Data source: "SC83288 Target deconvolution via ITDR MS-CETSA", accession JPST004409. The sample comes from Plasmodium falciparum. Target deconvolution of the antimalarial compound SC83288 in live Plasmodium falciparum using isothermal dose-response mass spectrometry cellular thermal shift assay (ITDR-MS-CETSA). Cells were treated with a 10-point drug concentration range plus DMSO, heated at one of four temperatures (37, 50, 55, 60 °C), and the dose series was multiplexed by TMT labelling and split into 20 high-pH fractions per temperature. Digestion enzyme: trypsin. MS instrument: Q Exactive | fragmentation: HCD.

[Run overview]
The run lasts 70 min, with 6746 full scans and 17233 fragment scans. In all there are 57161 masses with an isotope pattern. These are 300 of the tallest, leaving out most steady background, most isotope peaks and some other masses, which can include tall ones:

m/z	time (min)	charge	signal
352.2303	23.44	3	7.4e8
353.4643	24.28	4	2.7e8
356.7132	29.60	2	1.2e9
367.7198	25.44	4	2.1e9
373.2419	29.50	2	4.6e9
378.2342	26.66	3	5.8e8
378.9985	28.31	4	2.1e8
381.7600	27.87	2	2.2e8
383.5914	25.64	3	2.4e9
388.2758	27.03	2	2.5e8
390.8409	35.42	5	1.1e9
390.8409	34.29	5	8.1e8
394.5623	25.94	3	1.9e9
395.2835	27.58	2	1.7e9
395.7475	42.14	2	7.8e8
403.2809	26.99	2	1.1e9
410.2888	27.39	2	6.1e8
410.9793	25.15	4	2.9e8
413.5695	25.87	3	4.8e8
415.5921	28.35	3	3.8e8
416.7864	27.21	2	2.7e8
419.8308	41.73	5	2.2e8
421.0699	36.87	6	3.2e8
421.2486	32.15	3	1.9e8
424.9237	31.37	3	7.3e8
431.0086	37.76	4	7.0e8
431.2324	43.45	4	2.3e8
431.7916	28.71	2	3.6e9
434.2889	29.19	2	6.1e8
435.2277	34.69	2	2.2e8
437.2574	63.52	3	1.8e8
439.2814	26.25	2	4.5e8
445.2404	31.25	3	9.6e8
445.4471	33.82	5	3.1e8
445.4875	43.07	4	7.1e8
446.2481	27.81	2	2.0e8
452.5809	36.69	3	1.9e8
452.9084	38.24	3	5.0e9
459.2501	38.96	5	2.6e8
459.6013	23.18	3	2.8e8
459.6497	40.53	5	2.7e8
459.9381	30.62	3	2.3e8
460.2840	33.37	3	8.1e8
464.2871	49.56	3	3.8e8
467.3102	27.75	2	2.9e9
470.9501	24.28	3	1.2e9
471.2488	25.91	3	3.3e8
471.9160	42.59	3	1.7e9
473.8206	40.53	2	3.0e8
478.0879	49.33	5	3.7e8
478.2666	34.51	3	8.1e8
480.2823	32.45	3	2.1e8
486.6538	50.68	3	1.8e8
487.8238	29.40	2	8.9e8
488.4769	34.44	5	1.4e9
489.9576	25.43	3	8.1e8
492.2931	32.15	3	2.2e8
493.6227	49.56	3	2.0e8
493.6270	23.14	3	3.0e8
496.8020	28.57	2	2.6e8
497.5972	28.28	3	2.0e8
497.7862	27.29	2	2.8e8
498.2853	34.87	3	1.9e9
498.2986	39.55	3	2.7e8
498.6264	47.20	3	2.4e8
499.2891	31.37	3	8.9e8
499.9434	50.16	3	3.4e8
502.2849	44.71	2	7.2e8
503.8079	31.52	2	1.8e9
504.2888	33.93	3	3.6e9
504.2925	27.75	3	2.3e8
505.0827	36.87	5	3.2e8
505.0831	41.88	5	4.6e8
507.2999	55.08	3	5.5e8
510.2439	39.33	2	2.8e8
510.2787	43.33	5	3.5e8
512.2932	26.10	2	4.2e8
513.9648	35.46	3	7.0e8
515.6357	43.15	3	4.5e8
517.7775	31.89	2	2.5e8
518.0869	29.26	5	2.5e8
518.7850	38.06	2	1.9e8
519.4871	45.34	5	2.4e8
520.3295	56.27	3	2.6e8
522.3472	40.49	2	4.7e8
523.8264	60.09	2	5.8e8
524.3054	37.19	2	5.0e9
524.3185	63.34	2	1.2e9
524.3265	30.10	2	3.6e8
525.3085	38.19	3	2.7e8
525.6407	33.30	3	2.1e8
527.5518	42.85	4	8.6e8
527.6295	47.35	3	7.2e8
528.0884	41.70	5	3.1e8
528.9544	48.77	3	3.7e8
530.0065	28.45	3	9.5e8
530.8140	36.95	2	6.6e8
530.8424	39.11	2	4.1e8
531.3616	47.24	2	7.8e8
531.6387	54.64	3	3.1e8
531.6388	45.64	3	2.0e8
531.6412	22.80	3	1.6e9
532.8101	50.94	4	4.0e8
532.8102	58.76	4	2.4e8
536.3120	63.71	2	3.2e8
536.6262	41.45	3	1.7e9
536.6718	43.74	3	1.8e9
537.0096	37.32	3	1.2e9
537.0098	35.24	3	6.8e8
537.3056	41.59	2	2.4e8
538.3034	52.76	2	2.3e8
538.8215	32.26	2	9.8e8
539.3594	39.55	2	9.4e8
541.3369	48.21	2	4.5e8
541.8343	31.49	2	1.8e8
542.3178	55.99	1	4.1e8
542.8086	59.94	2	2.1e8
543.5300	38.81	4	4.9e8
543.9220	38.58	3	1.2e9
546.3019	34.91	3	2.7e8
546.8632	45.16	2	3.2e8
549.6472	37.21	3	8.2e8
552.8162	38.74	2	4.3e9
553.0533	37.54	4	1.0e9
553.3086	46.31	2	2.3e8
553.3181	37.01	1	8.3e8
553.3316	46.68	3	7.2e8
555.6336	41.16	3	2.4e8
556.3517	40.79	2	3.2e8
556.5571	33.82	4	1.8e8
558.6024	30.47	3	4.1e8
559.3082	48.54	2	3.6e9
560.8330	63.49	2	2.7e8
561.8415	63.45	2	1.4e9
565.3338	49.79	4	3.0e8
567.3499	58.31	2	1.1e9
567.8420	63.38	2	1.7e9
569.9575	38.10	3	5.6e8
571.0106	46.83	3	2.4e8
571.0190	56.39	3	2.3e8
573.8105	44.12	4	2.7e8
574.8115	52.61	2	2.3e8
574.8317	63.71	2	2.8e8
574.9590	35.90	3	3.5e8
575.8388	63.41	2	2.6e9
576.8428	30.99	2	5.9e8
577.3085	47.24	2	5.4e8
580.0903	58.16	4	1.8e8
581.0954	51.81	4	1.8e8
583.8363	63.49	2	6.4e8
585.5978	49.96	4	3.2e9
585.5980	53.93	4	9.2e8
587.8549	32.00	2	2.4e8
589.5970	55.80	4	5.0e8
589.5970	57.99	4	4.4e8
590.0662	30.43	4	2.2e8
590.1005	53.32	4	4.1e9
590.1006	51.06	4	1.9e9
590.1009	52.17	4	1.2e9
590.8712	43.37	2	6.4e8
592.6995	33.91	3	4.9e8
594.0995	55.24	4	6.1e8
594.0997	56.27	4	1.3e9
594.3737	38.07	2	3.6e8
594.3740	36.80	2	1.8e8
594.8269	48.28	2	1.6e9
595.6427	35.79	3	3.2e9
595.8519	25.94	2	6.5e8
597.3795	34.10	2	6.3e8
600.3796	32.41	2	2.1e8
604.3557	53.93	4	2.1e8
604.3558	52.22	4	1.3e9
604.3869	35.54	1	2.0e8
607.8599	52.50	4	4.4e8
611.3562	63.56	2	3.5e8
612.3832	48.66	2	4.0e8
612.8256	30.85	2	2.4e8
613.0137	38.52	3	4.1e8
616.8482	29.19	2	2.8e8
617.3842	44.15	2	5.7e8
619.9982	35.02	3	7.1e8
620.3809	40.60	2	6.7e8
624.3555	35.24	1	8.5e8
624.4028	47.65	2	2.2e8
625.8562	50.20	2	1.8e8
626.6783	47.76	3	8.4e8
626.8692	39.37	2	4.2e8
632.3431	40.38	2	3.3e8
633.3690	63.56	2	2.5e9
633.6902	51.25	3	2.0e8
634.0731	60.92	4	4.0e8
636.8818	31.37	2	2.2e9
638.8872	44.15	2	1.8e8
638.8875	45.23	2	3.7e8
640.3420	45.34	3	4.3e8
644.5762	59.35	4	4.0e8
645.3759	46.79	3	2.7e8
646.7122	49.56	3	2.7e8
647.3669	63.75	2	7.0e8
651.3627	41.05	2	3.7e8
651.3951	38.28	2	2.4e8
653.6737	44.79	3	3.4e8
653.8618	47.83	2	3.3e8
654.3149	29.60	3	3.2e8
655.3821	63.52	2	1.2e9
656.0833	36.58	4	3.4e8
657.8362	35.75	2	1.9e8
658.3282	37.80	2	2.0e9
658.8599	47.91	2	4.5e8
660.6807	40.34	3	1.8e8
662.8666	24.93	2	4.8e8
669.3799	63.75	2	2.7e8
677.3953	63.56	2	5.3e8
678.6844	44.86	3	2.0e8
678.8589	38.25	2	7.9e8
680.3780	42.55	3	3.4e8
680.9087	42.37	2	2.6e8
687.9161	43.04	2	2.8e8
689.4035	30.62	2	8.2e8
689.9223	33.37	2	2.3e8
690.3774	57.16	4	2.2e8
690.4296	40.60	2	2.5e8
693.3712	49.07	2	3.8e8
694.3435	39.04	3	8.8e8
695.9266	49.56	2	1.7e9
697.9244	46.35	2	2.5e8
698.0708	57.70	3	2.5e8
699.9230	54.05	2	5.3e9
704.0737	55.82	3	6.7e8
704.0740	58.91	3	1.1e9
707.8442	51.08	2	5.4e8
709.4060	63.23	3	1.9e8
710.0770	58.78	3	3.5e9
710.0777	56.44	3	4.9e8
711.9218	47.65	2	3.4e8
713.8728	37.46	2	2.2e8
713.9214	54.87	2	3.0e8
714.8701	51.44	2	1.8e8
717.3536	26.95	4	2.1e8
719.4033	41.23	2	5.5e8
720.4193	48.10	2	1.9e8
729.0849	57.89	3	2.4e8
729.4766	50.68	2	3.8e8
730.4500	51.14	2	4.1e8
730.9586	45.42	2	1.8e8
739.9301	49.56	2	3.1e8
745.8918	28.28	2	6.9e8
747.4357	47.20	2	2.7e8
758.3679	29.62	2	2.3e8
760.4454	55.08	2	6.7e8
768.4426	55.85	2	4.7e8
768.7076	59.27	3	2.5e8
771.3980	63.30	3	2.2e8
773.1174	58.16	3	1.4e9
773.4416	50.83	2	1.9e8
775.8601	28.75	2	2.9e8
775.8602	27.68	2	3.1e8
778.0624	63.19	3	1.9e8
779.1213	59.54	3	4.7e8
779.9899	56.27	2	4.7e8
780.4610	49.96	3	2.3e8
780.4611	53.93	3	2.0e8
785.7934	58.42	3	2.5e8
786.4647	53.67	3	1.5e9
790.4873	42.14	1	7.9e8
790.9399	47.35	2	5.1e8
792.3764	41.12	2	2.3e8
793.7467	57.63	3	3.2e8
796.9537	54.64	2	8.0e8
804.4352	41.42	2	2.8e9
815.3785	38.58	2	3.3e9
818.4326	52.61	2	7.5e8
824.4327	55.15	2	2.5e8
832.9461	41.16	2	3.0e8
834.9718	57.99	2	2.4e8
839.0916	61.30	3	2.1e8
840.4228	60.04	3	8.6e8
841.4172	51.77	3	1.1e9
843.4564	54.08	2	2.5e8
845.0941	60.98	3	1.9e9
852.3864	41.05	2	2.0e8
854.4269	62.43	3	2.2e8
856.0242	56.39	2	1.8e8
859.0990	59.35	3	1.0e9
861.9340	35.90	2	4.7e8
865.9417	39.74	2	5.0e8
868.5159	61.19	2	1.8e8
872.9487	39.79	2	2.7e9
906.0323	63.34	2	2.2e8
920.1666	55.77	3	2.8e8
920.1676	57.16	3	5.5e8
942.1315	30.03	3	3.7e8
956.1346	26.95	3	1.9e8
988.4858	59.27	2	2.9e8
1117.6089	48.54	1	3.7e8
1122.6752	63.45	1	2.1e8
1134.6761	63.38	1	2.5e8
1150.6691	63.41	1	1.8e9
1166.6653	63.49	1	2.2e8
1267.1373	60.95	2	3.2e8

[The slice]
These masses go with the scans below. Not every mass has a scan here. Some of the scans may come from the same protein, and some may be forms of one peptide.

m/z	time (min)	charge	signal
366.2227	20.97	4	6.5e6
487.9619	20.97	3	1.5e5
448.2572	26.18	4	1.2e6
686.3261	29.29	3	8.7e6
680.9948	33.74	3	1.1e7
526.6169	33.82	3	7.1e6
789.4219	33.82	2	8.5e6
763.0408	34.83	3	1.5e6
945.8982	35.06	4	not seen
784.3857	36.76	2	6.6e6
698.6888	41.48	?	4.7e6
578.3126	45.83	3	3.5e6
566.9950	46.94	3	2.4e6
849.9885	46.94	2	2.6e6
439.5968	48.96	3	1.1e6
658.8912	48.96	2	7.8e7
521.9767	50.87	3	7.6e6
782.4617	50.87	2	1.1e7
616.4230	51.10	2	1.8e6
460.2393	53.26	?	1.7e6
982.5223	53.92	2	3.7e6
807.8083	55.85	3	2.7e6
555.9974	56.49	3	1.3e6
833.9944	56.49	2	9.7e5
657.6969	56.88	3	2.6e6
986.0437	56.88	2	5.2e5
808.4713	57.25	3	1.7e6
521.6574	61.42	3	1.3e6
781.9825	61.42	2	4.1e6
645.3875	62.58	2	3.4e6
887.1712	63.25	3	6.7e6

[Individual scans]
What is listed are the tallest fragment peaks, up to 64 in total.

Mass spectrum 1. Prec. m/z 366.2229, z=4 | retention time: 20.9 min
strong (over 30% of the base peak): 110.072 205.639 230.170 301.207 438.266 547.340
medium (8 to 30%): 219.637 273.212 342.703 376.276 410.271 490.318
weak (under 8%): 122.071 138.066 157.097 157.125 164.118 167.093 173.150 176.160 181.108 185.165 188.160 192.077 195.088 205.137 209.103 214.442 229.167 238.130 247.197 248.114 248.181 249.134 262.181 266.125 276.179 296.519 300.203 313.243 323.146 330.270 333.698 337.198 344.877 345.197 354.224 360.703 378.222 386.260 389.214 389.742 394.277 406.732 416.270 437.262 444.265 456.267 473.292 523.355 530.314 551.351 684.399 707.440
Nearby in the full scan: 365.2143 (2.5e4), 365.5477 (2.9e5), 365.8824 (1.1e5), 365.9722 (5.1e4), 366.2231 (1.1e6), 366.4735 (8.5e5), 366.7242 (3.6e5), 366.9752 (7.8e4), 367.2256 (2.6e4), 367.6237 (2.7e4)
Candidate sequences:
  [+229.1629]-AHIVGAHGNK[+229.1629] (confidence 0.99)
Assignments:
376.276  y_1
490.318  y_2
547.340  y_3
684.399  y_4
342.703  y_4++
378.222  y_5++
406.732  y_6++
456.267  y_7++
301.207  b_1
438.266  b_2
219.637  b_2++
551.351  b_3
276.179  b_3++
707.440  b_5
354.224  b_5++
389.742  b_6++
473.292  y_2-NH3
530.314  y_3-NH3
273.212  a_1
410.271  a_2
523.355  a_3
157.097  int VG
167.093  int HG-CO
181.108  int AH-CO
195.088  int HG
209.103  int AH
266.125  int GAH
323.146  int GAHG
110.072  immonium H
230.170  tag ion

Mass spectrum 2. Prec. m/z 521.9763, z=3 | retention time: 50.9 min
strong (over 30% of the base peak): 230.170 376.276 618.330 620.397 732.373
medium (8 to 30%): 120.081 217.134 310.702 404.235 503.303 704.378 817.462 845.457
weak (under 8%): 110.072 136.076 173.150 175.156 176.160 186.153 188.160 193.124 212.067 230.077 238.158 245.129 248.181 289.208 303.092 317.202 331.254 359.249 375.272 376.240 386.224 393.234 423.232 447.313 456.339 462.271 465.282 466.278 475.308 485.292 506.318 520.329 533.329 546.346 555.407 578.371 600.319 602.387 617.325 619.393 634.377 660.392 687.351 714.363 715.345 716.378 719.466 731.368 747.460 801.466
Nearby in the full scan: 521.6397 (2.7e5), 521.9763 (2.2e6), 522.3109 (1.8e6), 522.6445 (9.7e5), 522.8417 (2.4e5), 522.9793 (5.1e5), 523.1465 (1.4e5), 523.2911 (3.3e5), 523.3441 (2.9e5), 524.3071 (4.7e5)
Candidate sequences:
  [+229.1629]-SSVDNLVPFK[+229.1629] (confidence 0.99)
Assignments:
376.276  y_1
620.397  y_3
310.702  y_3++
719.466  y_4
317.202  b_1
404.235  b_2
503.303  b_3
618.330  b_4
732.373  b_5
845.457  b_6
359.249  y_1-NH3
506.318  y_2-NH3
602.387  y_3-H2O
465.282  y_6-NH3++
386.224  b_2-H2O
485.292  b_3-H2O
600.319  b_4-H2O
714.363  b_5-H2O
715.345  b_5-NH3
289.208  a_1
376.240  a_2
475.308  a_3
704.378  a_5
817.462  a_6
217.134  int PF-CO
230.077  int DN
245.129  int PF
120.081  immonium F
230.170  tag ion

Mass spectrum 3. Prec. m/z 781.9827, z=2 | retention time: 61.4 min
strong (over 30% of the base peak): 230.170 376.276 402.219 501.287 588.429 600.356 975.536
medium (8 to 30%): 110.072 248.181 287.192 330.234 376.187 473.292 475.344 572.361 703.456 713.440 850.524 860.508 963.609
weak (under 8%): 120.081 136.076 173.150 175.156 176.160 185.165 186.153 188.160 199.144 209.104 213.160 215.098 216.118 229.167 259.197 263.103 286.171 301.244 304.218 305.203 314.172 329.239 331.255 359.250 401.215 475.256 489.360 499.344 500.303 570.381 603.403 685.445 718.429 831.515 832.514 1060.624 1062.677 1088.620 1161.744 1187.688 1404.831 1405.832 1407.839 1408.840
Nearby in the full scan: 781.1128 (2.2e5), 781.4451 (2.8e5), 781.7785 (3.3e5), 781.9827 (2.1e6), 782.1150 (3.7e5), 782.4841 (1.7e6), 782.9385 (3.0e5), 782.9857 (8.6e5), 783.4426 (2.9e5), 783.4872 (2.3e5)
Candidate sequences:
  [+229.1629]-GDVVLFDIVK[+229.1629] (confidence 0.99)
Assignments:
376.276  y_1
475.344  y_2
588.429  y_3
703.456  y_4
850.524  y_5
963.609  y_6
1062.677  y_7
1161.744  y_8
287.192  b_1
402.219  b_2
501.287  b_3
600.356  b_4
713.440  b_5
860.508  b_6
975.536  b_7
1088.620  b_8
1187.688  b_9
359.250  y_1-NH3
685.445  y_4-H2O
832.514  y_5-H2O
259.197  a_1
473.292  a_3
572.361  a_4
1060.624  a_8
185.165  int VL-CO
199.144  int VV
213.160  int VL
263.103  int FD
314.172  int DVV
376.187  int LFD
475.256  int VLFD
120.081  immonium F
230.170  tag ion

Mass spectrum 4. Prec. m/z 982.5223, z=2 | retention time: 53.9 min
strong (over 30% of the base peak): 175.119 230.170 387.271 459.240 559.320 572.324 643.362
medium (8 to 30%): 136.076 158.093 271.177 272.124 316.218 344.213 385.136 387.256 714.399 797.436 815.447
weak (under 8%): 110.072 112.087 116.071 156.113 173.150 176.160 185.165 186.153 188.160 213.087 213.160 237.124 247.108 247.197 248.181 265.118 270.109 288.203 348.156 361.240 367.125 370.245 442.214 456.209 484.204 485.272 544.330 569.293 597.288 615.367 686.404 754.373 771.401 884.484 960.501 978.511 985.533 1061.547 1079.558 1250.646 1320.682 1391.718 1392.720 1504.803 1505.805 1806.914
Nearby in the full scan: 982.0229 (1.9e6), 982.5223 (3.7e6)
Candidate sequences:
  [+229.1629]-NDLAATYTLPDGDVLR via the M+1 peak (confidence 0.99)
Assignments:
175.119  y_1
288.203  y_2
387.271  y_3
559.320  y_5
771.401  y_7
884.484  y_8
985.533  y_9
1320.682  y_12
1391.718  y_13
1504.803  y_14
344.213  b_1
459.240  b_2
572.324  b_3
643.362  b_4
714.399  b_5
815.447  b_6
978.511  b_7
1079.558  b_8
158.093  y_1-NH3
271.177  y_2-NH3
370.245  y_3-NH3
485.272  y_4-NH3
754.373  y_7-NH3
442.214  b_2-NH3
797.436  b_6-H2O
960.501  b_7-H2O
1061.547  b_8-H2O
316.218  a_1
544.330  a_3
615.367  a_4
686.404  a_5
185.165  int VL-CO
213.087  int PD
213.160  int VL
237.124  int TY-CO
247.108  int TY-H2O
265.118  int TY
270.109  int PDG
272.124  int GDV
385.136  int PDGD
484.204  int PDGDV
597.288  int PDGDVL
112.087  immonium R-NH3
136.076  immonium Y
230.170  tag ion
1392.720  y_13 iso1
1505.805  y_14 iso1

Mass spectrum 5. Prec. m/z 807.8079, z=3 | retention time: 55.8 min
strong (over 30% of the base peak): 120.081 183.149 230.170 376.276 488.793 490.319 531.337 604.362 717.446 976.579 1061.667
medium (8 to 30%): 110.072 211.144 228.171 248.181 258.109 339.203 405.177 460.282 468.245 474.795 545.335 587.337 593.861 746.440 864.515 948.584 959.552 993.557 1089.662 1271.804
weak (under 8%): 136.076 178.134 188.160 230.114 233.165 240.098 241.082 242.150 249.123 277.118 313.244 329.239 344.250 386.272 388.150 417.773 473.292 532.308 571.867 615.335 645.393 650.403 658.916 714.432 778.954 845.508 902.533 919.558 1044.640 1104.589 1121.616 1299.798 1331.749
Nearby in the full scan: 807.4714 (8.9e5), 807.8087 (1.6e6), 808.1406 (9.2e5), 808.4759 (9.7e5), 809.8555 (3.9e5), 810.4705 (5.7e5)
Candidate sequences:
  [+229.1629]-RYITVGGIPLQEFINNK[+229.1629] via the M+1 peak (confidence 0.99)
Assignments:
376.276  y_1
490.319  y_2
604.362  y_3
717.446  y_4
864.515  y_5
993.557  y_6
1121.616  y_7
1331.749  y_9
386.272  b_1
919.558  b_6
460.282  b_6++
976.579  b_7
488.793  b_7++
1089.662  b_8
545.335  b_8++
593.861  b_9++
1299.798  b_10
650.403  b_10++
714.432  b_11++
778.954  b_12++
473.292  y_2-NH3
587.337  y_3-NH3
1104.589  y_7-NH3
532.308  b_2-NH3
645.393  b_3-NH3
746.440  b_4-NH3
845.508  b_5-NH3
902.533  b_6-NH3
959.552  b_7-NH3
948.584  a_7
1061.667  a_8
1271.804  a_10
183.149  int IP-CO
211.144  int IP
230.114  int QE-CO
240.098  int QE-H2O
242.150  int LQ
249.123  int EF-CO
258.109  int QE
277.118  int EF
339.203  int PLQ
405.177  int QEF
468.245  int PLQE
120.081  immonium F
136.076  immonium Y
230.170  tag ion

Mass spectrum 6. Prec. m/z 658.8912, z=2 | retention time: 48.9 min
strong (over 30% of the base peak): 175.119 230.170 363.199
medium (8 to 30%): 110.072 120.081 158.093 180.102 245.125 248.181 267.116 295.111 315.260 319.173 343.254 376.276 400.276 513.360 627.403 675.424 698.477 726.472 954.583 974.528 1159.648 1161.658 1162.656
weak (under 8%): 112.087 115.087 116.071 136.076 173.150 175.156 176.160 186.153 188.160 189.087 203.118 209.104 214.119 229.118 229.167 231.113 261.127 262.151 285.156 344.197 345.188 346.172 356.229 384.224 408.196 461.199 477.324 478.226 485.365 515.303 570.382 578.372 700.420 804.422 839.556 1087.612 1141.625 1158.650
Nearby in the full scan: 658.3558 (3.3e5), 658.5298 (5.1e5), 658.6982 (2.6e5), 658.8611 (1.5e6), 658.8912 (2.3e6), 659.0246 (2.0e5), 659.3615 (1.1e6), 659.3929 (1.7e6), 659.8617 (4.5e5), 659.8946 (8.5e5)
Candidate sequences:
  [+229.1629]-IGLGGVLDTSR (confidence 0.99)
Assignments:
175.119  y_1
262.151  y_2
363.199  y_3
478.226  y_4
804.422  y_8
974.528  y_10
343.254  b_1
400.276  b_2
513.360  b_3
570.382  b_4
627.403  b_5
726.472  b_6
839.556  b_7
954.583  b_8
158.093  y_1-NH3
245.125  y_2-NH3
345.188  y_3-H2O
346.172  y_3-NH3
461.199  y_4-NH3
315.260  a_1
485.365  a_3
698.477  a_6
189.087  int TS
214.119  int GGV
229.118  int LD
285.156  int GLGG
112.087  immonium R-NH3
230.170  tag ion

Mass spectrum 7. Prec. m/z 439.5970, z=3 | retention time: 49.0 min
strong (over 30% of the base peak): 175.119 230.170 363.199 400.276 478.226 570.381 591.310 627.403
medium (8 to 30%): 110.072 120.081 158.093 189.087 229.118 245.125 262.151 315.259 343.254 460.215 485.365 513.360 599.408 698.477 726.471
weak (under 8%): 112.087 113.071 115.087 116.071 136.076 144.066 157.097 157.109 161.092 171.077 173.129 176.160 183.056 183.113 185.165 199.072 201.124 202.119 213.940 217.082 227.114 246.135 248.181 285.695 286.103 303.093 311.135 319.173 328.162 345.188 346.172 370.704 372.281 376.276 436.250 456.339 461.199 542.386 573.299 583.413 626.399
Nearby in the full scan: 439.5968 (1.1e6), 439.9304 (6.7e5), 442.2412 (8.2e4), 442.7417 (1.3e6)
The same neutral mass as scan 6, in a different charge state and at about the same time. Shared peaks include that scan's b_3, b_4, b_5, b_6, y_1, y_2, y_3 and y_4.
Candidate sequences:
  [+229.1629]-IGLGGVLDTSR (confidence 0.99)
Assignments:
175.119  y_1
262.151  y_2
363.199  y_3
478.226  y_4
591.310  y_5
343.254  b_1
400.276  b_2
513.360  b_3
570.381  b_4
627.403  b_5
726.471  b_6
157.109  y_1-H2O
158.093  y_1-NH3
245.125  y_2-NH3
345.188  y_3-H2O
346.172  y_3-NH3
460.215  y_4-H2O
461.199  y_4-NH3
573.299  y_5-H2O
315.259  a_1
372.281  a_2
485.365  a_3
542.386  a_4
599.408  a_5
698.477  a_6
157.097  int GV
161.092  int TS-CO
171.077  int TS-H2O
189.087  int TS
199.072  int DT-H2O
201.124  int LD-CO
217.082  int DT
229.118  int LD
112.087  immonium R-NH3
230.170  tag ion

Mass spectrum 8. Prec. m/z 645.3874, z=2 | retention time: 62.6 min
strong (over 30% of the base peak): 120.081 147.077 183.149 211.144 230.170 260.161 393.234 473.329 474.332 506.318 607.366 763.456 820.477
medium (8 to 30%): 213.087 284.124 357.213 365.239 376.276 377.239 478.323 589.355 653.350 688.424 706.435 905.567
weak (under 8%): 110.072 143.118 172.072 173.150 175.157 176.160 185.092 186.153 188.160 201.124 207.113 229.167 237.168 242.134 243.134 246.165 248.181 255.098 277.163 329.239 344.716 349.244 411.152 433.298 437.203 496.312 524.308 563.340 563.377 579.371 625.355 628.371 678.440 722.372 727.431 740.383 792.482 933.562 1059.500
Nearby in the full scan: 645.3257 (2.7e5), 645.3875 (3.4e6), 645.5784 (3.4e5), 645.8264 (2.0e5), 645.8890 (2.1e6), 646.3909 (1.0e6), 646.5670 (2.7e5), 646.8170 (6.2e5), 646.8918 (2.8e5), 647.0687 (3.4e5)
Candidate sequences:
  [+229.1629]-YITVGGIPLQ (confidence 0.99)
Assignments:
147.077  y_1
260.161  y_2
357.213  y_3
393.234  b_1
506.318  b_2
607.366  b_3
706.435  b_4
763.456  b_5
820.477  b_6
933.562  b_7
243.134  y_2-NH3
589.355  b_3-H2O
688.424  b_4-H2O
365.239  a_1
478.323  a_2
579.371  a_3
678.440  a_4
792.482  a_6
905.567  a_7
183.149  int IP-CO
201.124  int TV
211.144  int IP
230.170  tag ion

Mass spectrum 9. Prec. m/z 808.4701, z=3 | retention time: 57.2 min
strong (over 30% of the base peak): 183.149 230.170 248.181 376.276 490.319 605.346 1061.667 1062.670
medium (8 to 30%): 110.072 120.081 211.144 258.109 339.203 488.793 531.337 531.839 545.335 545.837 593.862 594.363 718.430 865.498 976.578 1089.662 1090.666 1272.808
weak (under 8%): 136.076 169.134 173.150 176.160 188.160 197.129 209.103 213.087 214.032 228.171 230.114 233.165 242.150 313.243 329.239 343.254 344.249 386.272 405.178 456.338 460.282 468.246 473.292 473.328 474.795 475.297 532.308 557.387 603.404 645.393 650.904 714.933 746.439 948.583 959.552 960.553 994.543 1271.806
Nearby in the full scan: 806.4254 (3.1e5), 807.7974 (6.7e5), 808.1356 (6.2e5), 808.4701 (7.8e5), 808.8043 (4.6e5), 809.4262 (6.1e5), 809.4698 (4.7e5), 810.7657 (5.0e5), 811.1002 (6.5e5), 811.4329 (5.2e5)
Candidate sequences:
  [+229.1629]-RYITVGGIPLQEFIN[+0.9840]NK[+229.1629] via the M+2 peak (confidence 0.75)
Assignments:
376.276  y_1
490.319  y_2
605.346  y_3
718.430  y_4
865.498  y_5
994.543  y_6
386.272  b_1
460.282  b_6++
976.578  b_7
488.793  b_7++
1089.662  b_8
545.335  b_8++
593.862  b_9++
473.292  y_2-NH3
532.308  b_2-NH3
645.393  b_3-NH3
746.439  b_4-NH3
959.552  b_7-NH3
948.583  a_7
1061.667  a_8
339.203  int PLQ
405.178  int QEF
468.246  int PLQE
120.081  immonium F
136.076  immonium Y
230.170  tag ion
545.837  b_8++ iso1
594.363  b_9++ iso1
960.553  b_7-NH3 iso1
1062.670  a_8 iso1
1090.666  b_8 iso1

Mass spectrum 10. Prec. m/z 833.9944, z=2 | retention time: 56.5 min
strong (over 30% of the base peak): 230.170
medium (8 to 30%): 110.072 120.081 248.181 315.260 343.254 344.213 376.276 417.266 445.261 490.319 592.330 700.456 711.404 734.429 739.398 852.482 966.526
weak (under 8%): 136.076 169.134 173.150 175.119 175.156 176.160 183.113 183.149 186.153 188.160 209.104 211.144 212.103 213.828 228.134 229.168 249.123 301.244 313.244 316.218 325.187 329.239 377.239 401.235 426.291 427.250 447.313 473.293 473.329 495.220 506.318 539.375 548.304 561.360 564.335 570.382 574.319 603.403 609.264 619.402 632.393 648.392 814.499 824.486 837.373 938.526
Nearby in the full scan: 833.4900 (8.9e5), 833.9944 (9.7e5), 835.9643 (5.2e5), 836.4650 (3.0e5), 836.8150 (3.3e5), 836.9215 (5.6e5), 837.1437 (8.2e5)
Candidate sequences:
  [+229.1629]-NTFFLNPLNK[+229.1629] via the M+1 peak (confidence 0.99)
Assignments:
376.276  y_1
490.319  y_2
603.403  y_3
700.456  y_4
814.499  y_5
344.213  b_1
445.261  b_2
592.330  b_3
739.398  b_4
852.482  b_5
966.526  b_6
473.293  y_2-NH3
427.250  b_2-H2O
574.319  b_3-H2O
316.218  a_1
417.266  a_2
564.335  a_3
711.404  a_4
938.526  a_6
824.486  prec-H2O++
183.149  int PL-CO
211.144  int PL
212.103  int NP
228.134  int LN
249.123  int TF
325.187  int LNP
120.081  immonium F
230.170  tag ion

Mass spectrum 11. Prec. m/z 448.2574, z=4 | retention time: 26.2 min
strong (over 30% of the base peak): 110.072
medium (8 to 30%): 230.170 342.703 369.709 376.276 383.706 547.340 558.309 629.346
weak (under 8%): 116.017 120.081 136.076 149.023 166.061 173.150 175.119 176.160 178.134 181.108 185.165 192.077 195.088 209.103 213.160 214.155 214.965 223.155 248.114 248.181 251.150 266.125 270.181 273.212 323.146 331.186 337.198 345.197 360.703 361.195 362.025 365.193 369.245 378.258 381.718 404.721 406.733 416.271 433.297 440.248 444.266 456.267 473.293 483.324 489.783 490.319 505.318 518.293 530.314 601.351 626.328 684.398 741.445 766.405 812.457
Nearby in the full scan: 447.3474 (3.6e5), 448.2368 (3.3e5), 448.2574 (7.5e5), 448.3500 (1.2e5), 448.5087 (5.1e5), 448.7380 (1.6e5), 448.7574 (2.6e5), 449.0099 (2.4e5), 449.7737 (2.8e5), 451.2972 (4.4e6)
Compared with scan 1, this peptide measures about 328.14 Da heavier. Recurring here: that scan's y_1, y_2, y_3, y_4, y_4++, y_6++ and y_7++. Moved by the same mass, divided by the ion's charge: that scan's b_1 to 629.346 (b_4 here), b_2 to 766.405 (b_5 here), b_2++ to 383.706 (b_5++ here), b_3++ to 440.248 (b_6++ here), b_5++ to 518.293 (b_8++ here).
Candidate sequences:
  [+229.1629]-DVNAHIVGAHGNK[+229.1629] (confidence 0.99)
Assignments:
376.276  y_1
490.319  y_2
547.340  y_3
684.398  y_4
342.703  y_4++
812.457  y_6
406.733  y_6++
456.267  y_7++
345.197  b_1
444.266  b_2
558.309  b_3
629.346  b_4
766.405  b_5
383.706  b_5++
440.248  b_6++
489.783  b_7++
518.293  b_8++
473.293  y_2-NH3
369.709  y_5-NH3++
416.271  a_2
530.314  a_3
601.351  a_4
181.108  int AH-CO
185.165  int IV-CO
195.088  int HG
209.103  int AH
213.160  int IV
223.155  int HI-CO
251.150  int HI
266.125  int GAH
270.181  int IVG
323.146  int NAH
365.193  int VGAH
110.072  immonium H
230.170  tag ion

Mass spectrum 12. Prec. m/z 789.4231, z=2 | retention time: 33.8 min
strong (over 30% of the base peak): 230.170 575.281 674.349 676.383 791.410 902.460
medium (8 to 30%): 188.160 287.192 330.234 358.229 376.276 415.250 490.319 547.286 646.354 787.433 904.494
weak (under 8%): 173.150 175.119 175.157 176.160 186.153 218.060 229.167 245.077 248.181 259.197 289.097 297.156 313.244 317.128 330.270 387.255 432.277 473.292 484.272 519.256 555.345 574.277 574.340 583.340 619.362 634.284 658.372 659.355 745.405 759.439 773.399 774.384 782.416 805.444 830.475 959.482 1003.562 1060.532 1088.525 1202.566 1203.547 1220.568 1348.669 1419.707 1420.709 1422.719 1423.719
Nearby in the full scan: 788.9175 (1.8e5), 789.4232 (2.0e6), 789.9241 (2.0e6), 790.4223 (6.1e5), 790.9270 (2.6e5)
Candidate sequences:
  [+229.1629]-GAGC[+57.0215]VIN[+0.9840]GENK[+229.1629] (confidence 0.99)
Assignments:
376.276  y_1
490.319  y_2
619.362  y_3
676.383  y_4
791.410  y_5
904.494  y_6
1003.562  y_7
287.192  b_1
358.229  b_2
415.250  b_3
575.281  b_4
674.349  b_5
787.433  b_6
902.460  b_7
959.482  b_8
1088.525  b_9
1202.566  b_10
473.292  y_2-NH3
658.372  y_4-H2O
659.355  y_4-NH3
773.399  y_5-H2O
774.384  y_5-NH3
259.197  a_1
330.234  a_2
387.255  a_3
547.286  a_4
646.354  a_5
759.439  a_6
1060.532  a_9
218.060  int GC[+57.0215]
289.097  int AGC[+57.0215]
317.128  int GC[+57.0215]V
230.170  tag ion

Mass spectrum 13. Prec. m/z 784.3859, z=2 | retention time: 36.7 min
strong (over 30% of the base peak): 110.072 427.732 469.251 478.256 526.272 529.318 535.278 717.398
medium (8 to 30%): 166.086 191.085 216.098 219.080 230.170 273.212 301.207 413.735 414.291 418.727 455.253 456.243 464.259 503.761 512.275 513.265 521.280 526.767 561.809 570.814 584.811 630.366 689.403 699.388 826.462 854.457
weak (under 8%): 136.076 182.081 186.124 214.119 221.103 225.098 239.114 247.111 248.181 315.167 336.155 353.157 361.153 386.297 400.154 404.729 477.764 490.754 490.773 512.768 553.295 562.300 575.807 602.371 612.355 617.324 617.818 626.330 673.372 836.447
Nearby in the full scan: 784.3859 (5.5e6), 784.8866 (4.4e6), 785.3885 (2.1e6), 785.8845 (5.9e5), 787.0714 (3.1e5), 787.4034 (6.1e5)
Candidate sequences:
  [+229.1629]-ALDTSHTNVM[+15.9949]AY (confidence 0.99)
Assignments:
182.081  y_1
400.154  y_3
301.207  b_1
414.291  b_2
529.318  b_3
630.366  b_4
717.398  b_5
854.457  b_6
427.732  b_6++
478.256  b_7++
535.278  b_8++
584.811  b_9++
336.155  y_3-CH4SO
612.355  b_4-H2O
699.388  b_5-H2O
836.447  b_6-H2O
418.727  b_6-H2O++
469.251  b_7-H2O++
526.272  b_8-H2O++
526.767  b_8-NH3++
575.807  b_9-H2O++
273.212  a_1
386.297  a_2
602.371  a_4
689.403  a_5
826.462  a_6
186.124  int NV-CO
191.085  int M[+15.9949]A-CO
214.119  int NV
216.098  int TN
219.080  int M[+15.9949]A
221.103  int HT-H2O
225.098  int SH
239.114  int HT
247.111  int VM[+15.9949]
315.167  int TNV
353.157  int HTN
361.153  int NVM[+15.9949]
110.072  immonium H
136.076  immonium Y
230.170  tag ion

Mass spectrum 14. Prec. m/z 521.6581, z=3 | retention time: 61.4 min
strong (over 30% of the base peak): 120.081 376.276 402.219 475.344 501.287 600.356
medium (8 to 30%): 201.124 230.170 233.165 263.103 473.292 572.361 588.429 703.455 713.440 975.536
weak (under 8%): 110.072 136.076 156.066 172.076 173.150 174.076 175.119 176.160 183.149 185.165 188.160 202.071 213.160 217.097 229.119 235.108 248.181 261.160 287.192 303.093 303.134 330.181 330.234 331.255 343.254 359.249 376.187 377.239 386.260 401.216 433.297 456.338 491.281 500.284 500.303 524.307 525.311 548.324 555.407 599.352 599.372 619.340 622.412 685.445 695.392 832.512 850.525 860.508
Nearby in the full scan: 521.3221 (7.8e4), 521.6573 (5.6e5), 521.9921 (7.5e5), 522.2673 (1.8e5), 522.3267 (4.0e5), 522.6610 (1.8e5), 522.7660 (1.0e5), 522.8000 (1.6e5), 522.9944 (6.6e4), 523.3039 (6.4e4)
The same neutral mass as scan 3, at another charge and at about the same time. Recurring here: scan 3's b_5, b_6, b_7, y_1, y_2, y_3, y_4 and y_5.
Candidate sequences:
  [+229.1629]-GDVVLFDIVK[+229.1629] (confidence 0.99)
Assignments:
376.276  y_1
475.344  y_2
588.429  y_3
703.455  y_4
850.525  y_5
287.192  b_1
402.219  b_2
501.287  b_3
600.356  b_4
713.440  b_5
860.508  b_6
975.536  b_7
359.249  y_1-NH3
685.445  y_4-H2O
832.512  y_5-H2O
473.292  a_3
572.361  a_4
185.165  int VL-CO
201.124  int DI-CO
213.160  int VL
229.119  int DI
233.165  int LF-CO
235.108  int FD-CO
261.160  int LF
263.103  int FD
376.187  int LFD
120.081  immonium F
230.170  tag ion

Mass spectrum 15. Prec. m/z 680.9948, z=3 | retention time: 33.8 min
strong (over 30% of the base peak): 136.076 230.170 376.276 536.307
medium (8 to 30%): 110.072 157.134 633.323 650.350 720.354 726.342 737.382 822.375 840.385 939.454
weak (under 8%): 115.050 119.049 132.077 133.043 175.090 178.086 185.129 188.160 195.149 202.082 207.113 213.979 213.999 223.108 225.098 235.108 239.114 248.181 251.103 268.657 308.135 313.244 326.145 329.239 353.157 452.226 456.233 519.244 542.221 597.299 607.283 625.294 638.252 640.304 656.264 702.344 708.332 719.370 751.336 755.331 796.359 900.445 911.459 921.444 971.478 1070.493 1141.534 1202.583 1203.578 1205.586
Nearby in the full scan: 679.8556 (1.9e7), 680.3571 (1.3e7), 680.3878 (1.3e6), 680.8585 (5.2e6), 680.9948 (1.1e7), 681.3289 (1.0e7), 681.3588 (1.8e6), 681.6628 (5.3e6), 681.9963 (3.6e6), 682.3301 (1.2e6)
Candidate sequences:
  ALDTSHTNVMAYSNC[+57.0215]K[+229.1629] (confidence 0.99)
Assignments:
376.276  y_1
536.307  y_2
268.657  y_2++
650.350  y_3
737.382  y_4
900.445  y_5
971.478  y_6
185.129  b_2
625.294  b_6
726.342  b_7
840.385  b_8
939.454  b_9
1070.493  b_10
1141.534  b_11
633.323  y_3-NH3
719.370  y_4-H2O
720.354  y_4-NH3
607.283  b_6-H2O
708.332  b_7-H2O
822.375  b_8-H2O
921.444  b_9-H2O
157.134  a_2
597.299  a_6
911.459  a_9
202.082  int SN
207.113  int AY-CO
223.108  int YS-CO
225.098  int SH
235.108  int AY
239.114  int HT
251.103  int YS
308.135  int TSH-H2O
326.145  int TSH
353.157  int HTN
452.226  int HTNV
110.072  immonium H
133.043  immonium C(cam)
136.076  immonium Y
230.170  tag ion

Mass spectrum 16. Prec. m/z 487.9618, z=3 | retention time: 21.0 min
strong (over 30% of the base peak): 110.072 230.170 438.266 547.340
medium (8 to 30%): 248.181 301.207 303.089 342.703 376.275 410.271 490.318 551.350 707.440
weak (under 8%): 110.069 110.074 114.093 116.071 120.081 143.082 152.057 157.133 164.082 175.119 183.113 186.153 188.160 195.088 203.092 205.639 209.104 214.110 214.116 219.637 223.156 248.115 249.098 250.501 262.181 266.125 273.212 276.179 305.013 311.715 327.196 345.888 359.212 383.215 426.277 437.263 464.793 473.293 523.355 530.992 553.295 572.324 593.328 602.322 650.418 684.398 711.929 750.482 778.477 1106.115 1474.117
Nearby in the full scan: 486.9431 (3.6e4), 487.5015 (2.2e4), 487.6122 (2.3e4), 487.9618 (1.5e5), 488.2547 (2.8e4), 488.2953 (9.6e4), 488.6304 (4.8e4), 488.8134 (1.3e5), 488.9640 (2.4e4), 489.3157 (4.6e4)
The same neutral mass as scan 1, at another charge and at about the same time. Recurring here: that scan's b_3, b_3++, b_5, y_1, y_2, y_3, y_4 and y_4++.
Candidate sequences:
  [+229.1629]-AHIVGAHGNK[+229.1629] (confidence 0.99)
Assignments:
376.275  y_1
490.318  y_2
547.340  y_3
684.398  y_4
342.703  y_4++
301.207  b_1
438.266  b_2
219.637  b_2++
551.350  b_3
276.179  b_3++
650.418  b_4
707.440  b_5
778.477  b_6
473.293  y_2-NH3
273.212  a_1
410.271  a_2
523.355  a_3
750.482  a_6
195.088  int HG
209.104  int AH
266.125  int GAH
110.072  immonium H
230.170  tag ion

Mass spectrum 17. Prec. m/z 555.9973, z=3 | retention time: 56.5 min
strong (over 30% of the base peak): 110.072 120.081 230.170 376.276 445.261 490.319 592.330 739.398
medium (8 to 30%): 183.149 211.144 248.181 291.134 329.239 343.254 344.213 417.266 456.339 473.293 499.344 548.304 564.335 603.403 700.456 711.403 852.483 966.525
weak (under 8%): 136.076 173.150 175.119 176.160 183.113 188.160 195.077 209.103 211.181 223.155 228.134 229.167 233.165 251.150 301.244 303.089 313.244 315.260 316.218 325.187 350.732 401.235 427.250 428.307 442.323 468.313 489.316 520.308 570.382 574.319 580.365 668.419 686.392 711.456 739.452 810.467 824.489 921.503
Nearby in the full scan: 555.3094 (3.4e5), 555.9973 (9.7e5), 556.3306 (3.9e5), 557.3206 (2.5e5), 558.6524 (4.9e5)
Candidate sequences:
  [+229.1629]-NTFFLNPLNK[+229.1629] (confidence 0.99)
Assignments:
376.276  y_1
490.319  y_2
603.403  y_3
700.456  y_4
350.732  y_4++
344.213  b_1
445.261  b_2
592.330  b_3
739.398  b_4
852.483  b_5
966.525  b_6
473.293  y_2-NH3
427.250  b_2-H2O
574.319  b_3-H2O
316.218  a_1
417.266  a_2
564.335  a_3
711.403  a_4
824.489  a_5
183.149  int PL-CO
211.144  int PL
228.134  int LN
325.187  int LNP
120.081  immonium F
230.170  tag ion

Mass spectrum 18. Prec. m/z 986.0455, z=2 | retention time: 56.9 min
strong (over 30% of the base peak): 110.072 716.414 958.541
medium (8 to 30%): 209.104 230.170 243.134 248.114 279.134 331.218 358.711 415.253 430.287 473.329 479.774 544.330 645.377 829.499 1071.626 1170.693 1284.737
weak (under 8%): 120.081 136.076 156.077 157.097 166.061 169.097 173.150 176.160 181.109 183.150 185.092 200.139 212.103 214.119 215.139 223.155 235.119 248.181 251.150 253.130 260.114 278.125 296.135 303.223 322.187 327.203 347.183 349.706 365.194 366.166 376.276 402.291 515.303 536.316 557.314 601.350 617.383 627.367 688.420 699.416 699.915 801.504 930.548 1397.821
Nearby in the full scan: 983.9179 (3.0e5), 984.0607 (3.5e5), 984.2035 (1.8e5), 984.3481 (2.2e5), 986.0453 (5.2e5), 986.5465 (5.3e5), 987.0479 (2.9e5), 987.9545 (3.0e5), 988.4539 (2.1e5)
Candidate sequences:
  [+229.1629]-TVNTALEIVNLHASPY (confidence 0.99)
Assignments:
279.134  y_2
366.166  y_3
331.218  b_1
430.287  b_2
544.330  b_3
645.377  b_4
716.414  b_5
829.499  b_6
958.541  b_7
1071.626  b_8
1170.693  b_9
1284.737  b_10
1397.821  b_11
627.367  b_4-H2O
303.223  a_1
402.291  a_2
617.383  a_4
688.420  a_5
801.504  a_6
930.548  a_7
157.097  int SP-CO
181.109  int HA-CO
185.092  int SP
209.104  int HA
214.119  int VN
215.139  int LE-CO
223.155  int LH-CO
243.134  int LE
251.150  int LH
278.125  int HAS-H2O
296.135  int HAS
322.187  int LHA
327.203  int IVN
365.194  int NLH
110.072  immonium H
136.076  immonium Y
230.170  tag ion

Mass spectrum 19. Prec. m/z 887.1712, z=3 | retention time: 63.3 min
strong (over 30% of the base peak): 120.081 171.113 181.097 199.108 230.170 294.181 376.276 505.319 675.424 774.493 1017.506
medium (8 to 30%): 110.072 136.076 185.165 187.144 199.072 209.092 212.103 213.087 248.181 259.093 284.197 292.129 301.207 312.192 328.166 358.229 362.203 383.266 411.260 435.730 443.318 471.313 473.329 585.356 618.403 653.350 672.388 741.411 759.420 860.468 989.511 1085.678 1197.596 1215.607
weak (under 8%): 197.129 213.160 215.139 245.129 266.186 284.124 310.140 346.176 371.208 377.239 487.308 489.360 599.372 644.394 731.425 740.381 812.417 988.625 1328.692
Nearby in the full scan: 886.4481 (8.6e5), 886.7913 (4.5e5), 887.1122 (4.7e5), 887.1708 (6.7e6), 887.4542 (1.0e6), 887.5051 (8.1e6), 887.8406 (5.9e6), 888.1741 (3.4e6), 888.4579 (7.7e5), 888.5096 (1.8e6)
Candidate sequences:
  [+229.1629]-AGINSSEEPTIVFPTIVGIEK[+229.1629] (confidence 0.99)
Assignments:
376.276  y_1
505.319  y_2
618.403  y_3
675.424  y_4
774.493  y_5
988.625  y_7
1085.678  y_8
301.207  b_1
358.229  b_2
471.313  b_3
585.356  b_4
672.388  b_5
759.420  b_6
1017.506  b_8
1215.607  b_10
1328.692  b_11
487.308  y_2-H2O
741.411  b_6-H2O
1197.596  b_10-H2O
443.318  a_3
644.394  a_5
731.425  a_6
989.511  a_8
171.113  int GI
181.097  int PT-H2O
185.165  int IV-CO
187.144  int TI-CO
197.129  int TI-H2O
199.108  int PT
213.160  int IV
215.139  int TI
245.129  int FP
259.093  int EE
294.181  int PTI-H2O
312.192  int PTI
328.166  int FPT-H2O
346.176  int FPT
383.266  int IVGI
411.260  int PTIV
120.081  immonium F
230.170  tag ion

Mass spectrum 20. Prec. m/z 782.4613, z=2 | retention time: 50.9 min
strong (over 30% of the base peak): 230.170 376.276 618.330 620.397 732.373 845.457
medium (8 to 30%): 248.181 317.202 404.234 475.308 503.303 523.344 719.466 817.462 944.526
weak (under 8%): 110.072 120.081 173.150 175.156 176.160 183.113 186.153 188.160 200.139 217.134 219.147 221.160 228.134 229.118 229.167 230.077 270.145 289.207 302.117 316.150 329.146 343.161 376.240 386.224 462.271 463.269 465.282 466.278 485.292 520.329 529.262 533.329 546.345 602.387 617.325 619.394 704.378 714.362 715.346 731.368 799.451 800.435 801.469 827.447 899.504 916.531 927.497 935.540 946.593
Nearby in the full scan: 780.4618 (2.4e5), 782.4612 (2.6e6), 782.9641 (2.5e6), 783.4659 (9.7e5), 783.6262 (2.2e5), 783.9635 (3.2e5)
The same neutral mass as scan 2, at another charge and at about the same time. Recurring here: that scan's b_2, b_3, b_4, b_5, b_6, y_1, y_3 and y_4.
Candidate sequences:
  [+229.1629]-SSVDNLVPFK[+229.1629] (confidence 0.99)
Assignments:
376.276  y_1
523.344  y_2
620.397  y_3
719.466  y_4
946.593  y_6
317.202  b_1
404.234  b_2
503.303  b_3
618.330  b_4
732.373  b_5
845.457  b_6
944.526  b_7
602.387  y_3-H2O
465.282  y_6-NH3++
386.224  b_2-H2O
485.292  b_3-H2O
714.362  b_5-H2O
715.346  b_5-NH3
827.447  b_6-H2O
927.497  b_7-NH3
289.207  a_1
376.240  a_2
475.308  a_3
704.378  a_5
817.462  a_6
916.531  a_7
200.139  int NL-CO
228.134  int NL
230.077  int DN
329.146  int VDN
343.161  int DNL
120.081  immonium F
230.170  tag ion

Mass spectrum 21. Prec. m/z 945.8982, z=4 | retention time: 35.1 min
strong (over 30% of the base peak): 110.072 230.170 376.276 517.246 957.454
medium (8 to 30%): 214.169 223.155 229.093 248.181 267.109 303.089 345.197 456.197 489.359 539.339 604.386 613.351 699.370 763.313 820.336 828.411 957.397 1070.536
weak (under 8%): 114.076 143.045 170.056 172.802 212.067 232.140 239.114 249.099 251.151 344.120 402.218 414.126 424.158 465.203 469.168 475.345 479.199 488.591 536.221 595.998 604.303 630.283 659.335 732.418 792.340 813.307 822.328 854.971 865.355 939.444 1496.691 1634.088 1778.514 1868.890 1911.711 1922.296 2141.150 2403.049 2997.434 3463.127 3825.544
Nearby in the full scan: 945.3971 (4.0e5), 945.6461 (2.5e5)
Candidate sequences:
  [+229.1629]-DGDMN[+0.9840]GHNNNNNDNNNIDDDEHIEEC[+57.0215]YK[+229.1629] via the M+2 peak (confidence 0.90)
Assignments:
376.276  y_1
539.339  y_2
699.370  y_3
828.411  y_4
957.454  y_5
1070.536  y_6
604.303  y_7++
345.197  b_1
402.218  b_2
517.246  b_3
763.313  b_5
820.336  b_6
957.397  b_7
479.199  b_7++
536.221  b_8++
939.444  y_5-H2O
813.307  b_13-NH3++
792.340  a_6
223.155  int HI-CO
229.093  int NN
239.114  int EH-CO
249.099  int EH-H2O
251.151  int HI
267.109  int EH
344.120  int NND
424.158  int N[+0.9840]GHN
110.072  immonium H
230.170  tag ion

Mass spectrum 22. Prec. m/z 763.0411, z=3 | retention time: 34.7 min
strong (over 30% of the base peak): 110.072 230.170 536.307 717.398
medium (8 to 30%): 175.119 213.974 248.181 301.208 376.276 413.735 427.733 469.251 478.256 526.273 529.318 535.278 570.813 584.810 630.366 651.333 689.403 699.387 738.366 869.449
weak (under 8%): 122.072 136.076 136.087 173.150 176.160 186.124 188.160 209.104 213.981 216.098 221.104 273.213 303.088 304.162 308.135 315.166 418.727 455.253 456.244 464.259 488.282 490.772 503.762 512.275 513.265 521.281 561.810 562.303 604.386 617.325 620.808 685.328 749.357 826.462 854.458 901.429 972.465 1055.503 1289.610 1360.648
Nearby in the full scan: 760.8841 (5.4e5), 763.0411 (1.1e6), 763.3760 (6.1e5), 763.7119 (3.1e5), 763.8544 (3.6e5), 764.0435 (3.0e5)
Against scan 13, the neutral mass is about 719.34 Da heavier. Shared peaks include scan 13's b_3, b_4, b_5, b_6, b_6++, b_7++, b_8++ and b_9++. Moved by the same mass: scan 13's y_1 to 901.429 (y_5 here).
Candidate sequences:
  [+229.1629]-ALDTSHTNVM[+15.9949]AYSN[+0.9840]C[+57.0215]K[+229.1629] (confidence 0.99)
Assignments:
376.276  y_1
536.307  y_2
651.333  y_3
738.366  y_4
901.429  y_5
972.465  y_6
301.208  b_1
529.318  b_3
630.366  b_4
717.398  b_5
854.458  b_6
427.733  b_6++
478.256  b_7++
535.278  b_8++
584.810  b_9++
1055.503  y_7-CH4SO
699.387  b_5-H2O
418.727  b_6-H2O++
469.251  b_7-H2O++
526.273  b_8-H2O++
273.213  a_1
689.403  a_5
826.462  a_6
216.098  int TN
315.166  int TNV
110.072  immonium H
136.076  immonium Y
230.170  tag ion

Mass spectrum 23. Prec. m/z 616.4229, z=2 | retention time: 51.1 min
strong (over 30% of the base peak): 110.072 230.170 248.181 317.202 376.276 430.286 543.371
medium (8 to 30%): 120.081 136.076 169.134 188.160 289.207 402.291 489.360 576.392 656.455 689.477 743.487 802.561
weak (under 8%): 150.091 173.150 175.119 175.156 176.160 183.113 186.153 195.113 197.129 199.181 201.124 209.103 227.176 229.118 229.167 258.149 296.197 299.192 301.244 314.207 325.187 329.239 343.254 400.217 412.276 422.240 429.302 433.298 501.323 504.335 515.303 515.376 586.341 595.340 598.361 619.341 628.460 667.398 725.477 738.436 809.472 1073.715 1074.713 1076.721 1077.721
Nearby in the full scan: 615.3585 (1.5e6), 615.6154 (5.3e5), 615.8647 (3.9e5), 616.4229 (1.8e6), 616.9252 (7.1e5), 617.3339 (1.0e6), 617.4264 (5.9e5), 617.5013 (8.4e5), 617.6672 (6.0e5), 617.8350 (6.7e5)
Candidate sequences:
  [+229.1629]-SLLLSIK[+229.1629] (confidence 0.75)
  [+229.1629]-SILISIK[+229.1629] (confidence 0.05)
  [+229.1629]-SLIISLK[+229.1629] (confidence 0.05)
  [+229.1629]-SIIISIK[+229.1629] (confidence 0.05)
These differ only by I and L, which have the same mass.
Assignments (top candidate):
376.276  y_1
489.360  y_2
576.392  y_3
689.477  y_4
802.561  y_5
317.202  b_1
430.286  b_2
543.371  b_3
656.455  b_4
743.487  b_5
412.276  b_2-H2O
725.477  b_5-H2O
289.207  a_1
402.291  a_2
515.376  a_3
628.460  a_4
183.113  int LS-H2O
199.181  int LL-CO
201.124  int LS
227.176  int LL
296.197  int LLS-H2O
314.207  int LLS
230.170  tag ion

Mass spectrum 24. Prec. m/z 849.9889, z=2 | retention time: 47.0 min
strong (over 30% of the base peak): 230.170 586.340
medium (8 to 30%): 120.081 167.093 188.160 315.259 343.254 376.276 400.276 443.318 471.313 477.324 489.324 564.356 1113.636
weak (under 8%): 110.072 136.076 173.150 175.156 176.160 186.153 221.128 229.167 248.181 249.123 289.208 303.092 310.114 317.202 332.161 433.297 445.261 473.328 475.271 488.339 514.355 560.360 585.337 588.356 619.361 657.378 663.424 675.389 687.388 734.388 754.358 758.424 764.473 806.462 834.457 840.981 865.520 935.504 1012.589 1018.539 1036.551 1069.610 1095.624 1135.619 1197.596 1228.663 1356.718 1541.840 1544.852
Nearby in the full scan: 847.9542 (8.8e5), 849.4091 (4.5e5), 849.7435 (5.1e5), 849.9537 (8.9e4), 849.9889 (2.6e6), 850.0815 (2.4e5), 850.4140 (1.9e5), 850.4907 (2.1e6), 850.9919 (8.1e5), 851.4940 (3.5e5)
Candidate sequences:
  [+229.1629]-LGAN[+0.9840]TFTTVSTK[+229.1629] (confidence 0.99)
Assignments:
376.276  y_1
477.324  y_2
564.356  y_3
663.424  y_4
764.473  y_5
865.520  y_6
1012.589  y_7
1113.636  y_8
1228.663  y_9
1356.718  y_11
343.254  b_1
400.276  b_2
471.313  b_3
586.340  b_4
687.388  b_5
834.457  b_6
935.504  b_7
1036.551  b_8
1135.619  b_9
1095.624  y_8-H2O
1018.539  b_8-H2O
315.259  a_1
443.318  a_3
806.462  a_6
840.981  prec-H2O++
221.128  int TF-CO
249.123  int TF
120.081  immonium F
230.170  tag ion

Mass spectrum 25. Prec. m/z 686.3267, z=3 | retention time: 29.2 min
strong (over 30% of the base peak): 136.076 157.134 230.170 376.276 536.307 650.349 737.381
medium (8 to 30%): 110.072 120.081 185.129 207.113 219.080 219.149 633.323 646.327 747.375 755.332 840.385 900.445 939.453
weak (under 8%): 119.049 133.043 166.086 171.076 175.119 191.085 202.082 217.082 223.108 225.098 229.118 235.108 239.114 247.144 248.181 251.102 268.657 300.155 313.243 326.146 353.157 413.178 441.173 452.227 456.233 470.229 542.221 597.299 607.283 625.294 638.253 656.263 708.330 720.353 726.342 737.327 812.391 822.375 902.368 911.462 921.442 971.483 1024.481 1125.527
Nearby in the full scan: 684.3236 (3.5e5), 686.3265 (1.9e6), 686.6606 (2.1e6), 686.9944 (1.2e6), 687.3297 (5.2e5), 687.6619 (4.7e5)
Compared with scan 15, this peptide measures about 16.00 Da heavier. The peaks in common include scan 15's b_9, y_1, y_2, y_2++, y_3, y_4, y_5 and y_6.
Candidate sequences:
  ALDTSHTNVM[+15.9949]AYSNC[+57.0215]K[+229.1629] (confidence 0.99)
Assignments:
376.276  y_1
536.307  y_2
268.657  y_2++
650.349  y_3
737.381  y_4
900.445  y_5
971.483  y_6
185.129  b_2
300.155  b_3
625.294  b_6
726.342  b_7
840.385  b_8
939.453  b_9
470.229  b_9++
633.323  y_3-NH3
720.353  y_4-NH3
607.283  b_6-H2O
708.330  b_7-H2O
822.375  b_8-H2O
921.442  b_9-H2O
157.134  a_2
597.299  a_6
812.391  a_8
911.462  a_9
191.085  int M[+15.9949]A-CO
202.082  int SN
207.113  int AY-CO
217.082  int DT
219.080  int M[+15.9949]A
223.108  int YS-CO
225.098  int SH
229.118  int LD
235.108  int AY
239.114  int HT
251.102  int YS
326.146  int TSH
353.157  int HTN
441.173  int DTSH
452.227  int HTNV
110.072  immonium H
133.043  immonium C(cam)
136.076  immonium Y
230.170  tag ion

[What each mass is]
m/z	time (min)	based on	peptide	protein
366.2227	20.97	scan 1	[+229.1629]-AHIVGAHGNK[+229.1629]	L-lactate dehydrogenase (A0A2S0BF37)
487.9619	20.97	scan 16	[+229.1629]-AHIVGAHGNK[+229.1629]	L-lactate dehydrogenase (A0A2S0BF37)
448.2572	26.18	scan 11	[+229.1629]-DVNAHIVGAHGNK[+229.1629]	L-lactate dehydrogenase (A0A2S0BF37)
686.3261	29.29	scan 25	ALDTSHTNVM[+15.9949]AYSNC[+57.0215]K[+229.1629]	L-lactate dehydrogenase (A0A2S0BF37)
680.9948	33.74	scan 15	ALDTSHTNVMAYSNC[+57.0215]K[+229.1629]	L-lactate dehydrogenase (A0A2S0BF37)
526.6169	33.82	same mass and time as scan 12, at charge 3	[+229.1629]-GAGC[+57.0215]VIN[+0.9840]GENK[+229.1629]	gdh
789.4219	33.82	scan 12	[+229.1629]-GAGC[+57.0215]VIN[+0.9840]GENK[+229.1629]	gdh
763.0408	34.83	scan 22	[+229.1629]-ALDTSHTNVM[+15.9949]AYSN[+0.9840]C[+57.0215]K[+229.1629]	L-lactate dehydrogenase (A0A2S0BF37)
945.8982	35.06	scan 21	[+229.1629]-DGDMN[+0.9840]GHNNNNNDNNNIDDDEHIEEC[+57.0215]YK[+229.1629] via the M+2 peak	gdh
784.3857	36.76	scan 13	[+229.1629]-ALDTSHTNVM[+15.9949]AY	L-lactate dehydrogenase (A0A2S0BF37)
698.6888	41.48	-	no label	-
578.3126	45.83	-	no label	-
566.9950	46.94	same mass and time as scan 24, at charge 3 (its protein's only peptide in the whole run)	[+229.1629]-LGAN[+0.9840]TFTTVSTK[+229.1629]	Proteasome subunit beta (Q8I261) (rests on one peptide)
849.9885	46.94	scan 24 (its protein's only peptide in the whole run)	[+229.1629]-LGAN[+0.9840]TFTTVSTK[+229.1629]	Proteasome subunit beta (Q8I261) (rests on one peptide)
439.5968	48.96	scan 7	[+229.1629]-IGLGGVLDTSR	L-lactate dehydrogenase (A0A2S0BF37)
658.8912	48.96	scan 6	[+229.1629]-IGLGGVLDTSR	L-lactate dehydrogenase (A0A2S0BF37)
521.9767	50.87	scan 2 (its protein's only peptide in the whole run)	[+229.1629]-SSVDNLVPFK[+229.1629]	protein disulfide-isomerase (Q8II23) (rests on one peptide)
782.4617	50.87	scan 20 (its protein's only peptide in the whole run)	[+229.1629]-SSVDNLVPFK[+229.1629]	protein disulfide-isomerase (Q8II23) (rests on one peptide)
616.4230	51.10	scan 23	[+229.1629]-SLLLSIK[+229.1629] (I or L uncertain)	KRT9 of Homo sapiens (or a close relative), a contaminant
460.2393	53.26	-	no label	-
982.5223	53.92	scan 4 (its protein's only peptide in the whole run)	[+229.1629]-NDLAATYTLPDGDVLR via the M+1 peak	Actin-like protein, putative (A0A143ZXR3) (rests on one peptide)
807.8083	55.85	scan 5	[+229.1629]-RYITVGGIPLQEFINNK[+229.1629] via the M+1 peak	L-lactate dehydrogenase (A0A2S0BF37)
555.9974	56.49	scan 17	[+229.1629]-NTFFLNPLNK[+229.1629]	gdh
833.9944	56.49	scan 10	[+229.1629]-NTFFLNPLNK[+229.1629] via the M+1 peak	gdh
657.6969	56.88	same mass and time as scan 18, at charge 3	[+229.1629]-TVNTALEIVNLHASPY	L-lactate dehydrogenase (A0A2S0BF37)
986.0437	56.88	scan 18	[+229.1629]-TVNTALEIVNLHASPY	L-lactate dehydrogenase (A0A2S0BF37)
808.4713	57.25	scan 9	[+229.1629]-RYITVGGIPLQEFIN[+0.9840]NK[+229.1629] via the M+2 peak (uncertain)	L-lactate dehydrogenase (A0A2S0BF37), if the peptide is right
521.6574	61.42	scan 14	[+229.1629]-GDVVLFDIVK[+229.1629]	L-lactate dehydrogenase (A0A2S0BF37)
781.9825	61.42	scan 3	[+229.1629]-GDVVLFDIVK[+229.1629]	L-lactate dehydrogenase (A0A2S0BF37)
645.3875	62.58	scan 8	[+229.1629]-YITVGGIPLQ	L-lactate dehydrogenase (A0A2S0BF37)
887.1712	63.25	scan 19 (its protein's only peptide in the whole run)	[+229.1629]-AGINSSEEPTIVFPTIVGIEK[+229.1629]	Actin-like protein, putative (A0A143ZXR3) (rests on one peptide)

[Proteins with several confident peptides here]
- Scans 1, 3, 5, 6, 7, 8, 11, 13, 14, 15, 16, 18, 22 and 25: 9 peptides of L-lactate dehydrogenase (A0A2S0BF37). These scans cover residues 29-38, 45-60, 148-158, 173-185, 191-207 and 221-236 of its 316 residues. Scan 9 may belong here too.
- Scans 4 and 19: 2 peptides of Actin-like protein, putative (PF3D7_1110700, A0A143ZXR3). These scans cover residues 17-37 and 221-236 of its 378 residues.
- Scans 10, 12, 17 and 21: 3 peptides of Glutamate dehydrogenase (gdh, Q9NGT0). These scans cover residues 849-887 and 1078-1087 of its 1378 residues.